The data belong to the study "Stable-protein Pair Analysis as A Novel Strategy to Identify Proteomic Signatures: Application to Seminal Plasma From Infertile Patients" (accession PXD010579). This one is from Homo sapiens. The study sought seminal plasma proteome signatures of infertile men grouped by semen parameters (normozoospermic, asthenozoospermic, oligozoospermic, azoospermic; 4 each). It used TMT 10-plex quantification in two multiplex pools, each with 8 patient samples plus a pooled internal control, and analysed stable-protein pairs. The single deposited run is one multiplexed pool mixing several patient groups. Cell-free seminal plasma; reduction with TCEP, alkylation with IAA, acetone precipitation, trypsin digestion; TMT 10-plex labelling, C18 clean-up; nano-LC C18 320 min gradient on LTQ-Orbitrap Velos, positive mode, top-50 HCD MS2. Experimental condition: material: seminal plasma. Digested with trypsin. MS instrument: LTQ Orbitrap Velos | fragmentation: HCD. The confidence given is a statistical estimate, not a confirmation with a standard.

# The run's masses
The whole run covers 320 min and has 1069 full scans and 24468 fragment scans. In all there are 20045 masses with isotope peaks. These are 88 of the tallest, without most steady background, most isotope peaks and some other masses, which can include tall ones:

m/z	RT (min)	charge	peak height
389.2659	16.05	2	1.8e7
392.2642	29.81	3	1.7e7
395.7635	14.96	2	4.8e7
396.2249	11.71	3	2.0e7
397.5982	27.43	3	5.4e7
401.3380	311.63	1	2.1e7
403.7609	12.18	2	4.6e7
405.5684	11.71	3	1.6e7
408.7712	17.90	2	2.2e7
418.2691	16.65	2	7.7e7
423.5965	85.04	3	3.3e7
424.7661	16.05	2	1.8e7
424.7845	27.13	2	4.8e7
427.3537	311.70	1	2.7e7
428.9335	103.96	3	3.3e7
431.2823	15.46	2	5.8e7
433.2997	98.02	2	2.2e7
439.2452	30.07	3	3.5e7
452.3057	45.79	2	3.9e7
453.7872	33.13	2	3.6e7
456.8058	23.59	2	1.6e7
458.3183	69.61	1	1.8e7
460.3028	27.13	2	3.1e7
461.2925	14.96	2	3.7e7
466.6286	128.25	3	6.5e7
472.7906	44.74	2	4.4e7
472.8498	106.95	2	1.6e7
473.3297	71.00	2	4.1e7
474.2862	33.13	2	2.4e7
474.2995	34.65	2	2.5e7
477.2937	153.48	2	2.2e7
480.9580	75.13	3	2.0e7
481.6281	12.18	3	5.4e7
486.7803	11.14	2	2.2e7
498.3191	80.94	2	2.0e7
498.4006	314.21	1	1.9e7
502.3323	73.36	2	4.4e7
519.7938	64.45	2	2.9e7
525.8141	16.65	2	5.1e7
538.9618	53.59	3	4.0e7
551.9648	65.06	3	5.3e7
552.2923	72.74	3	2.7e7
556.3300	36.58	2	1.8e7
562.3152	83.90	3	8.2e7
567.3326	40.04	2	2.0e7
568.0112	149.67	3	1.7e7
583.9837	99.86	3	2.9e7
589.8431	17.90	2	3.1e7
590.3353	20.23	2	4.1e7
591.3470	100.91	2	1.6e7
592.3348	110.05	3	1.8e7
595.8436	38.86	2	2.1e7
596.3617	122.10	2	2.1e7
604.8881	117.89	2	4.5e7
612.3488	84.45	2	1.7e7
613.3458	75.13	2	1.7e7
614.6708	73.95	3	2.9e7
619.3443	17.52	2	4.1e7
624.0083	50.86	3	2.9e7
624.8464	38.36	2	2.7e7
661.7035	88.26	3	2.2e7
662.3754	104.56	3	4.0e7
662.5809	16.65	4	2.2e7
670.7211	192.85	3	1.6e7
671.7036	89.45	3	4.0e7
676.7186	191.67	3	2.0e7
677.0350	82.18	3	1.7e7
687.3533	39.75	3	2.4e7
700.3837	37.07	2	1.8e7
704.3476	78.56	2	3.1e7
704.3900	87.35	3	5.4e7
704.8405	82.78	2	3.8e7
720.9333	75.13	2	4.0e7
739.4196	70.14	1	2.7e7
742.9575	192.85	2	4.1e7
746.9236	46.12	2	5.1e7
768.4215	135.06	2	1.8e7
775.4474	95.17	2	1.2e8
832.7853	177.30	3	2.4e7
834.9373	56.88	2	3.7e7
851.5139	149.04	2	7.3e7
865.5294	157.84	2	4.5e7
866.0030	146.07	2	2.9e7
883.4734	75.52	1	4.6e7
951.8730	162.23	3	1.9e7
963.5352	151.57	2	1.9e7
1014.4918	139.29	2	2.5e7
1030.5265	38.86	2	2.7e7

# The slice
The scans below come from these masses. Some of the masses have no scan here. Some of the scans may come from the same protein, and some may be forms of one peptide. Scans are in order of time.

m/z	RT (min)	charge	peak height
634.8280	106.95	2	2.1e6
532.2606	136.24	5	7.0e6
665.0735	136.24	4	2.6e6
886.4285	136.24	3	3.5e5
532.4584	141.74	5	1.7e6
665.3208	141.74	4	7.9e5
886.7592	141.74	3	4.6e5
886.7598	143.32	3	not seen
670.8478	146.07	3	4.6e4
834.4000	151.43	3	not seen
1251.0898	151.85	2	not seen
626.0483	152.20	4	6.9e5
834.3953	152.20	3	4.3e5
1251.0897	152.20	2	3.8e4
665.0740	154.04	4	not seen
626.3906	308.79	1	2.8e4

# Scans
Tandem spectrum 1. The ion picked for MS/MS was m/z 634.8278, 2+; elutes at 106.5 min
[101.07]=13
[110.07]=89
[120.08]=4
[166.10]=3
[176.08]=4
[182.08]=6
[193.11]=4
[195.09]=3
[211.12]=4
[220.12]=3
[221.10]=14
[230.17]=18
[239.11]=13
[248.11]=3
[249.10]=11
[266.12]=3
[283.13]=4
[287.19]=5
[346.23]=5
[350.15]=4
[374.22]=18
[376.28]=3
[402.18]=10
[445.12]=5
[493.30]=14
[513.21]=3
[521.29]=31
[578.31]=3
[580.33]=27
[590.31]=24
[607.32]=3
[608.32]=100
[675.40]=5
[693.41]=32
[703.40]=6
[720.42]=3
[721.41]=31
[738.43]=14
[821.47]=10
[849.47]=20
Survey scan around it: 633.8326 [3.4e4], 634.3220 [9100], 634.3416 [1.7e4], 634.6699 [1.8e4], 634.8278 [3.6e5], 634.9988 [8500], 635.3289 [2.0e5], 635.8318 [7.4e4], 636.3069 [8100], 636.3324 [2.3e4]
Fragment matches:
- y1+, 182.08
- y2+, 283.13
- b1+, 287.19
- b2+, 374.22
- b3+, 521.29
- b4+, 608.32
- b5+, 721.41
- b6+, 849.47
- y3-H2O+, 402.18
- b4-H2O+, 590.31
- b5-H2O+, 703.40
- a2+, 346.23
- a3+, 493.30
- a4+, 580.33
- a5+, 693.41
- a6+, 821.47
- int. HT-CO, 211.12
- int. HT-H2O, 221.10
- int. HT, 239.11
- int. QH, 266.12
- Q immonium, 101.07
- H immonium, 110.07
- F immonium, 120.08
- intact tag, 230.17
Shortlist: {"(+229.16)-GSFSIQHTY": "99%"}
Source protein: Semenogelin-2 (SEMG2, Q02383)

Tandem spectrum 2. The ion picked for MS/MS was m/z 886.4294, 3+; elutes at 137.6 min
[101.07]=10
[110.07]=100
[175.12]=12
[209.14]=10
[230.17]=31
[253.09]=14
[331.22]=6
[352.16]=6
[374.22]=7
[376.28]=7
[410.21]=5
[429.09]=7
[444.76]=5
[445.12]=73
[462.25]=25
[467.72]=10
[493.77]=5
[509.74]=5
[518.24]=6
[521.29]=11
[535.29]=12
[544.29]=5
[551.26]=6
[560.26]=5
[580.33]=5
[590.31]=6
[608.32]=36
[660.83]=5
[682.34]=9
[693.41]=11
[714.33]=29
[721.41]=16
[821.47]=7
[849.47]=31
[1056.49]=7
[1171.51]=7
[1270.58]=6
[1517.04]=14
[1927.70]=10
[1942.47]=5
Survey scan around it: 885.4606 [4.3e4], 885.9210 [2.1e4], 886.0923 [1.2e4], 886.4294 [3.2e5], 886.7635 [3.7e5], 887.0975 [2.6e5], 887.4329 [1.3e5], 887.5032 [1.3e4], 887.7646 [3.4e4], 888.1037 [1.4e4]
Compared with scan 1, the neutral mass is about 1388.63 Da heavier. Recurring here: that scan's b2+, b3+, b4+, b5+ and b6+.
Fragment matches:
- y1+, 175.12
- y3+, 462.25
- y5+, 714.33
- y8+, 1056.49
- y9+, 1171.51
- y10+, 1270.58
- b2+, 374.22
- b3+, 521.29
- b4+, 608.32
- b5+, 721.41
- b6+, 849.47
- b7++, 493.77
- b8++, 544.29
- b4-H2O+, 590.31
- b8-H2O++, 535.29
- a4+, 580.33
- a5+, 693.41
- a6+, 821.47
- int. DH, 253.09
- int. HVD, 352.16
- Q immonium, 101.07
- H immonium, 110.07
- intact tag, 230.17
Shortlist: {"(+229.16)-GSFSIQHTYHVDINDHDWTR": "99%"}
Source protein: Semenogelin-2 (SEMG2, Q02383)

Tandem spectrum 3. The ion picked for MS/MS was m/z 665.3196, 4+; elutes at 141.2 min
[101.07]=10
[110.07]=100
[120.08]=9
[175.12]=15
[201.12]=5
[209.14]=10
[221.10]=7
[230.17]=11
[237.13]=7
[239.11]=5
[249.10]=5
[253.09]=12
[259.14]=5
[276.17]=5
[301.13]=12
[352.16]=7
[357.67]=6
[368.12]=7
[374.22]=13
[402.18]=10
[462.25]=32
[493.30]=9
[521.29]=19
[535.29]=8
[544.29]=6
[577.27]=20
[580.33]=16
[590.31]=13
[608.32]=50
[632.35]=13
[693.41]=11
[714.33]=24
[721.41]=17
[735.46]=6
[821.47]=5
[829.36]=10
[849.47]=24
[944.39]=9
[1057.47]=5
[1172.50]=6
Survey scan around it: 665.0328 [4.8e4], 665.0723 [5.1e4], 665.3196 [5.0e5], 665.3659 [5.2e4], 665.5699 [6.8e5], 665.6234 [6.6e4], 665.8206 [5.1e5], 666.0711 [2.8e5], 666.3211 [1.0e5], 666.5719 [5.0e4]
Compared with scan 2, the neutral mass is about 0.98 Da heavier. The peaks in common include scan 2's b3+, b4+, b5+, b6+, b8++, y1+, y3+ and y5+. Shifted by that mass: scan 2's y8+ to 1057.47, y9+ to 1172.50.
Fragment matches:
- y1+, 175.12
- y2+, 276.17
- y3+, 462.25
- y4+, 577.27
- y5+, 714.33
- y5++, 357.67
- y6+, 829.36
- y7+, 944.39
- y8+, 1057.47
- y9+, 1172.50
- b2+, 374.22
- b3+, 521.29
- b4+, 608.32
- b5+, 721.41
- b6+, 849.47
- b8++, 544.29
- y2-NH3+, 259.14
- b4-H2O+, 590.31
- b8-H2O++, 535.29
- a3+, 493.30
- a4+, 580.33
- a5+, 693.41
- a6+, 821.47
- int. SI, 201.12
- int. HV-CO, 209.14
- int. HT-H2O, 221.10
- int. HV, 237.13
- int. HT, 239.11
- int. DH, 253.09
- int. YH, 301.13
- int. HVD, 352.16
- int. N(+0.98)DH, 368.12
- int. HTY, 402.18
- Q immonium, 101.07
- H immonium, 110.07
- F immonium, 120.08
- intact tag, 230.17
Shortlist: {"(+229.16)-GSFSIQHTYHVDIN(+0.98)DHDWTR": "99%"}
Source protein: Semenogelin-2 (SEMG2, Q02383)

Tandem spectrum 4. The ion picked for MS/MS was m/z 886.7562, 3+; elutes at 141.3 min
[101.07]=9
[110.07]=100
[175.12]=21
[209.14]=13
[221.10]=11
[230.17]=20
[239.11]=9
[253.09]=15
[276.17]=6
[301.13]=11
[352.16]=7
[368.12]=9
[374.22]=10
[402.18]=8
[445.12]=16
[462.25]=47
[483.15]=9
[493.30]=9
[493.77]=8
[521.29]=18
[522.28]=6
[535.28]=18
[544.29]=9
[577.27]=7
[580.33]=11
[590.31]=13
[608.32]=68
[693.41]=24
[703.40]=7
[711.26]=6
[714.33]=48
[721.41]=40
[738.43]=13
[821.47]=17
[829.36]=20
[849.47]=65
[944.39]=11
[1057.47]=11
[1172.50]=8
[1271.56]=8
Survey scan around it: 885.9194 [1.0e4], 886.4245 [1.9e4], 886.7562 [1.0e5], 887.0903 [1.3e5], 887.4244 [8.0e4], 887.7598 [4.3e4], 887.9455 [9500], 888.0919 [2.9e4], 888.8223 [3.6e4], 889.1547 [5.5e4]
Same neutral mass as scan 3, in a different charge state and at about the same time. Shared peaks include that scan's y2+, y3+, y4+, y5+, y6+, y7+, y8+ and y9+.
Fragment matches:
- y1+, 175.12
- y2+, 276.17
- y3+, 462.25
- y4+, 577.27
- y5+, 714.33
- y6+, 829.36
- y7+, 944.39
- y8+, 1057.47
- y9+, 1172.50
- y10+, 1271.56
- b2+, 374.22
- b3+, 521.29
- b4+, 608.32
- b5+, 721.41
- b6+, 849.47
- b7++, 493.77
- b8++, 544.29
- b4-H2O+, 590.31
- b5-H2O+, 703.40
- b8-H2O++, 535.28
- a3+, 493.30
- a4+, 580.33
- a5+, 693.41
- a6+, 821.47
- int. HT-H2O, 221.10
- int. HT, 239.11
- int. DH, 253.09
- int. YH, 301.13
- int. HVD, 352.16
- int. N(+0.98)DH, 368.12
- int. HTY, 402.18
- int. N(+0.98)DHD, 483.15
- Q immonium, 101.07
- H immonium, 110.07
- intact tag, 230.17
Shortlist: {"(+229.16)-GSFSIQHTYHVDIN(+0.98)DHDWTR": "99%"}
Source protein: Semenogelin-2 (SEMG2, Q02383)

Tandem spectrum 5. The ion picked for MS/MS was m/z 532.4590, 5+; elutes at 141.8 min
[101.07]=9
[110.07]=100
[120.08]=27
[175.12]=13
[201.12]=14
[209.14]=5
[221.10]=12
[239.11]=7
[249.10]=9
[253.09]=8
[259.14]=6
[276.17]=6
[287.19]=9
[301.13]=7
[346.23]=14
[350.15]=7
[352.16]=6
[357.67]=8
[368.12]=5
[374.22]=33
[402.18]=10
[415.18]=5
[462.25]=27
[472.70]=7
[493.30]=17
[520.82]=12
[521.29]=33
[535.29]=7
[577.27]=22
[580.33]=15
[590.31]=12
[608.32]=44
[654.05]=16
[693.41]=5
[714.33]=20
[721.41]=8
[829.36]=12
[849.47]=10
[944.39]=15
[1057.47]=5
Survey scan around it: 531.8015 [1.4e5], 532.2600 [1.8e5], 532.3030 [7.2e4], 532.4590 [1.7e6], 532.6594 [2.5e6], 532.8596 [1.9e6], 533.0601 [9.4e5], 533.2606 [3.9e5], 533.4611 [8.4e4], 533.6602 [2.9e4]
Same neutral mass as scan 3, at another charge. Recurring here: scan 3's y2+, y3+, y4+, y5+, y5++, y6+, y7+ and y8+.
Fragment matches:
- y1+, 175.12
- y2+, 276.17
- y3+, 462.25
- y4+, 577.27
- y5+, 714.33
- y5++, 357.67
- y6+, 829.36
- y6++, 415.18
- y7+, 944.39
- y7++, 472.70
- y8+, 1057.47
- b1+, 287.19
- b2+, 374.22
- b3+, 521.29
- b4+, 608.32
- b5+, 721.41
- b6+, 849.47
- y2-NH3+, 259.14
- b4-H2O+, 590.31
- b8-H2O++, 535.29
- a2+, 346.23
- a3+, 493.30
- a4+, 580.33
- a5+, 693.41
- int. SI, 201.12
- int. HT-H2O, 221.10
- int. HT, 239.11
- int. DH, 253.09
- int. YH, 301.13
- int. HVD, 352.16
- int. N(+0.98)DH, 368.12
- int. HTY, 402.18
- Q immonium, 101.07
- H immonium, 110.07
- F immonium, 120.08
Shortlist: {"(+229.16)-GSFSIQHTYHVDIN(+0.98)DHDWTR": "99%"}
Source protein: Semenogelin-2 (SEMG2, Q02383)

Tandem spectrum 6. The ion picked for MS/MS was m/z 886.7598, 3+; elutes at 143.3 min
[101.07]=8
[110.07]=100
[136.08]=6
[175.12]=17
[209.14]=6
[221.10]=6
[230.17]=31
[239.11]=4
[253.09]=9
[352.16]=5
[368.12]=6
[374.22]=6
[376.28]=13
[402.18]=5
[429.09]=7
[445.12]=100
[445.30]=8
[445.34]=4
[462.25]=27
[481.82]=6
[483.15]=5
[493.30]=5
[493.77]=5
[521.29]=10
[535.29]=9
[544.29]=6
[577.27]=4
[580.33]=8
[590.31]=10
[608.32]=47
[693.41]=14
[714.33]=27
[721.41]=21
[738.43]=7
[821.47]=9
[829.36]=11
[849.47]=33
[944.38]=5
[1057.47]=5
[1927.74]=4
Same neutral mass as scan 5, in a different charge state, but 2 min later. Recurring here: that scan's b6+, y1+, y3+, y4+, y5+, y6+, y7+ and y8+.
Fragment matches:
- y1+, 175.12
- y3+, 462.25
- y4+, 577.27
- y5+, 714.33
- y6+, 829.36
- y7+, 944.38
- y8+, 1057.47
- b2+, 374.22
- b3+, 521.29
- b4+, 608.32
- b5+, 721.41
- b6+, 849.47
- b7++, 493.77
- b8++, 544.29
- b4-H2O+, 590.31
- b8-H2O++, 535.29
- a3+, 493.30
- a4+, 580.33
- a5+, 693.41
- a6+, 821.47
- int. HT-H2O, 221.10
- int. HT, 239.11
- int. DH, 253.09
- int. HVD, 352.16
- int. N(+0.98)DH, 368.12
- int. HTY, 402.18
- int. N(+0.98)DHD, 483.15
- Q immonium, 101.07
- H immonium, 110.07
- Y immonium, 136.08
- intact tag, 230.17
Shortlist: {"(+229.16)-GSFSIQHTYHVDIN(+0.98)DHDWTR": "98%"}
Source protein: Semenogelin-2 (SEMG2, Q02383)

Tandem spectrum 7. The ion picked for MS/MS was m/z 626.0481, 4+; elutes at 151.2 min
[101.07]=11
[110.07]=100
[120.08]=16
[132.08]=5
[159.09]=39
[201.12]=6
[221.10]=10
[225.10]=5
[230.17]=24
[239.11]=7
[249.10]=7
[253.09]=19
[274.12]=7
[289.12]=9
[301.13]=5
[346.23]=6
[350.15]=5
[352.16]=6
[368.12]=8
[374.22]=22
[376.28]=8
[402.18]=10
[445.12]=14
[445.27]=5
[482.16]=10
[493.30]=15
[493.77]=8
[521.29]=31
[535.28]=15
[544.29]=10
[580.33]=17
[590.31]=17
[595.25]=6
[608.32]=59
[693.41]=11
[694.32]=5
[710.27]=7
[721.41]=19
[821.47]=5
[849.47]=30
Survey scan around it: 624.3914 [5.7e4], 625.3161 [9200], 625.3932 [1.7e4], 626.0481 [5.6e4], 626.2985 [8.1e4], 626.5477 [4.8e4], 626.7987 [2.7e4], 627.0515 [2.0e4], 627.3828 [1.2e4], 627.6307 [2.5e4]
Against scan 2, the neutral mass is about 156.10 Da lighter. The peaks in common include scan 2's b2+, b3+, b4+, b5+, b6+, b7++ and b8++.
Fragment matches:
- b2+, 374.22
- b3+, 521.29
- b4+, 608.32
- b5+, 721.41
- b6+, 849.47
- b7++, 493.77
- b8++, 544.29
- b4-H2O+, 590.31
- b8-H2O++, 535.28
- a2+, 346.23
- a3+, 493.30
- a4+, 580.33
- a5+, 693.41
- a6+, 821.47
- int. SI, 201.12
- int. HT-H2O, 221.10
- int. DH-CO, 225.10
- int. HT, 239.11
- int. DH, 253.09
- int. YH, 301.13
- int. HVD, 352.16
- int. DHD, 368.12
- int. HTY, 402.18
- int. NDHD, 482.16
- Q immonium, 101.07
- H immonium, 110.07
- F immonium, 120.08
- W immonium, 159.09
- intact tag, 230.17
Shortlist: {"(+229.16)-GSFSIQHTYHVDINDHDWT": "90%"}
Source protein: Semenogelin-2 (SEMG2, Q02383)

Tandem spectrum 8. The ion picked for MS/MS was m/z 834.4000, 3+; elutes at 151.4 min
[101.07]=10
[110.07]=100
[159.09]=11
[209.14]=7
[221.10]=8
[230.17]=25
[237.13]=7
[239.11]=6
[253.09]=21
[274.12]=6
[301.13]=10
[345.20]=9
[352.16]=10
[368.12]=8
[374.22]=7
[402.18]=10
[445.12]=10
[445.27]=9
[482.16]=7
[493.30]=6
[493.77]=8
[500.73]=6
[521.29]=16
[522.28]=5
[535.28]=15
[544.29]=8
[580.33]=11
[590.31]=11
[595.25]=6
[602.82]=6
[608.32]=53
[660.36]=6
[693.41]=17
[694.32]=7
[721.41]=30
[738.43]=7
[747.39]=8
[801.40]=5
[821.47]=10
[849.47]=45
Same neutral mass as scan 7, at another charge and at about the same time. Shared peaks include scan 7's b2+, b3+, b4+, b5+, b6+, b7++ and b8++.
Fragment matches:
- b2+, 374.22
- b3+, 521.29
- b4+, 608.32
- b5+, 721.41
- b6+, 849.47
- b7++, 493.77
- b8++, 544.29
- b12++, 801.40
- b4-H2O+, 590.31
- b8-H2O++, 535.28
- a3+, 493.30
- a4+, 580.33
- a5+, 693.41
- a6+, 821.47
- int. HV-CO, 209.14
- int. HT-H2O, 221.10
- int. HV, 237.13
- int. HT, 239.11
- int. DH, 253.09
- int. YH, 301.13
- int. HVD, 352.16
- int. DHD, 368.12
- int. HTY, 402.18
- int. NDHD, 482.16
- Q immonium, 101.07
- H immonium, 110.07
- W immonium, 159.09
- intact tag, 230.17
Shortlist: {"(+229.16)-GSFSIQHTYHVDINDHDWT": "65%"}
Source protein: Semenogelin-2 (SEMG2, Q02383), if the peptide is right

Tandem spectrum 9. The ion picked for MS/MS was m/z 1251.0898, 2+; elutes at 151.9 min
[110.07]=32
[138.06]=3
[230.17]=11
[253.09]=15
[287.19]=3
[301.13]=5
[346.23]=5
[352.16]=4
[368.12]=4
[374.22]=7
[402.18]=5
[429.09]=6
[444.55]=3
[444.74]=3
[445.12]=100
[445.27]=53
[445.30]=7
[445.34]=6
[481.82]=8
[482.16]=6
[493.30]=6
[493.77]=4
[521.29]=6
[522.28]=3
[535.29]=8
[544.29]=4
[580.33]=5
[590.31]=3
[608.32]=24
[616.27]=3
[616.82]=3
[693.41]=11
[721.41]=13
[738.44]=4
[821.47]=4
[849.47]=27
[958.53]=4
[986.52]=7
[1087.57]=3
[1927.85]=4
The same neutral mass as scan 7, in a different charge state. Shared peaks include that scan's b2+, b3+, b4+, b5+ and b6+.
Fragment matches:
- b1+, 287.19
- b2+, 374.22
- b3+, 521.29
- b4+, 608.32
- b5+, 721.41
- b6+, 849.47
- b7+, 986.52
- b8+, 1087.57
- b4-H2O+, 590.31
- b9-H2O++, 616.82
- a2+, 346.23
- a3+, 493.30
- a4+, 580.33
- a5+, 693.41
- a6+, 821.47
- a7+, 958.53
- int. HVD, 352.16
- int. DHD, 368.12
- int. HTY, 402.18
- int. NDHD, 482.16
- H immonium, 110.07
- intact tag, 230.17
Shortlist: {"(+229.16)-GSFSIQHTYHVDINDHDWT": "90%"}
Source protein: Semenogelin-2 (SEMG2, Q02383)

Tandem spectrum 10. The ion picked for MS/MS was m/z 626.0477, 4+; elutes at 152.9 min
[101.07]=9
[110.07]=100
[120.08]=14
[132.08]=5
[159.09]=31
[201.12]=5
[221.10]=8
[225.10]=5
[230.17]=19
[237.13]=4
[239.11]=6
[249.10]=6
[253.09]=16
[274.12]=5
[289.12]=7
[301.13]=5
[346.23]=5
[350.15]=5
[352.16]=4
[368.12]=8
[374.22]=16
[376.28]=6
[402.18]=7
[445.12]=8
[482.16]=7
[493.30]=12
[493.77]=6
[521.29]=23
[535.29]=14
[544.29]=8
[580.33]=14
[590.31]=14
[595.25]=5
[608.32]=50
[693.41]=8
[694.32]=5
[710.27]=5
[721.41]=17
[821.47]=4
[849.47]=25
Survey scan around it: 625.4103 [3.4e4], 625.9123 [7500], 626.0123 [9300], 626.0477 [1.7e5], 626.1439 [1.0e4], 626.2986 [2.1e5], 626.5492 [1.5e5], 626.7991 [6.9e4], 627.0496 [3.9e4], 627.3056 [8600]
The same precursor as scan 7, but 2 min later. Recurring here: that scan's b2+, b3+, b4+, b5+, b6+, b7++ and b8++.
Fragment matches:
- b2+, 374.22
- b3+, 521.29
- b4+, 608.32
- b5+, 721.41
- b6+, 849.47
- b7++, 493.77
- b8++, 544.29
- b4-H2O+, 590.31
- b8-H2O++, 535.29
- a2+, 346.23
- a3+, 493.30
- a4+, 580.33
- a5+, 693.41
- a6+, 821.47
- int. SI, 201.12
- int. HT-H2O, 221.10
- int. DH-CO, 225.10
- int. HV, 237.13
- int. HT, 239.11
- int. DH, 253.09
- int. YH, 301.13
- int. HVD, 352.16
- int. DHD, 368.12
- int. HTY, 402.18
- int. NDHD, 482.16
- Q immonium, 101.07
- H immonium, 110.07
- F immonium, 120.08
- W immonium, 159.09
- intact tag, 230.17
Shortlist: {"(+229.16)-GSFSIQHTYHVDINDHDWT": "90%"}
Source protein: Semenogelin-2 (SEMG2, Q02383)

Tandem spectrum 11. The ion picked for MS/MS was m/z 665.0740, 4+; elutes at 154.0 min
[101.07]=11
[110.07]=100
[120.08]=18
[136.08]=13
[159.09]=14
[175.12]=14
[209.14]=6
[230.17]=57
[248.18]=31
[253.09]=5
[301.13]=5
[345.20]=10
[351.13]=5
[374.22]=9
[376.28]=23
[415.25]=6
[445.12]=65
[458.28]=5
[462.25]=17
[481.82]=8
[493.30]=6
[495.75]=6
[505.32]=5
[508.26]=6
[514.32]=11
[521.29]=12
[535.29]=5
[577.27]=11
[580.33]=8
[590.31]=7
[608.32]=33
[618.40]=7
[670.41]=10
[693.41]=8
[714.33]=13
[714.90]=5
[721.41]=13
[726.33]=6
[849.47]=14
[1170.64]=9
Same neutral mass as scan 2, at another charge, but 16 min later. Shared peaks include scan 2's b2+, b3+, b4+, b5+, b6+, y1+, y3+ and y5+.
Fragment matches:
- y1+, 175.12
- y3+, 462.25
- y4+, 577.27
- y5+, 714.33
- b2+, 374.22
- b3+, 521.29
- b4+, 608.32
- b5+, 721.41
- b6+, 849.47
- b4-H2O+, 590.31
- b8-H2O++, 535.29
- a3+, 493.30
- a4+, 580.33
- a5+, 693.41
- int. DH, 253.09
- int. YH, 301.13
- Q immonium, 101.07
- H immonium, 110.07
- F immonium, 120.08
- Y immonium, 136.08
- W immonium, 159.09
- intact tag, 230.17
Shortlist: {"(+229.16)-GSFSIQHTYHVDINDHDWTR": "90%"}
Source protein: Semenogelin-2 (SEMG2, Q02383)

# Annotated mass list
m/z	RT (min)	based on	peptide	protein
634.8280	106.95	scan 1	(+229.16)-GSFSIQHTY	SEMG2
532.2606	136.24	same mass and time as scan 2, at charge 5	(+229.16)-GSFSIQHTYHVDINDHDWTR	SEMG2
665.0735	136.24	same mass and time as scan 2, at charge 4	(+229.16)-GSFSIQHTYHVDINDHDWTR	SEMG2
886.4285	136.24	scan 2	(+229.16)-GSFSIQHTYHVDINDHDWTR	SEMG2
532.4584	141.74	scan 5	(+229.16)-GSFSIQHTYHVDIN(+0.98)DHDWTR	SEMG2
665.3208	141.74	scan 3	(+229.16)-GSFSIQHTYHVDIN(+0.98)DHDWTR	SEMG2
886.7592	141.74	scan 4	(+229.16)-GSFSIQHTYHVDIN(+0.98)DHDWTR	SEMG2
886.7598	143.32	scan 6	(+229.16)-GSFSIQHTYHVDIN(+0.98)DHDWTR	SEMG2
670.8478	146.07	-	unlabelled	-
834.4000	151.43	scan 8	(+229.16)-GSFSIQHTYHVDINDHDWT (uncertain)	SEMG2, if the peptide is right
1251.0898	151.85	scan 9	(+229.16)-GSFSIQHTYHVDINDHDWT	SEMG2
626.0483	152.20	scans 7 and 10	(+229.16)-GSFSIQHTYHVDINDHDWT	SEMG2
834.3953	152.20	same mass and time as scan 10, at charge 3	(+229.16)-GSFSIQHTYHVDINDHDWT	SEMG2
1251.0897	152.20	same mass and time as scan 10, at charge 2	(+229.16)-GSFSIQHTYHVDINDHDWT	SEMG2
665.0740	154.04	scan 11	(+229.16)-GSFSIQHTYHVDINDHDWTR	SEMG2
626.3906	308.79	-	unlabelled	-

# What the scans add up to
- Scans 1, 2, 3, 4, 5, 6, 7, 9, 10 and 11: 3 peptides of Semenogelin-2 (SEMG2, Q02383). These scans cover residues 61-80 of its 582 residues. Scan 8 may belong here too.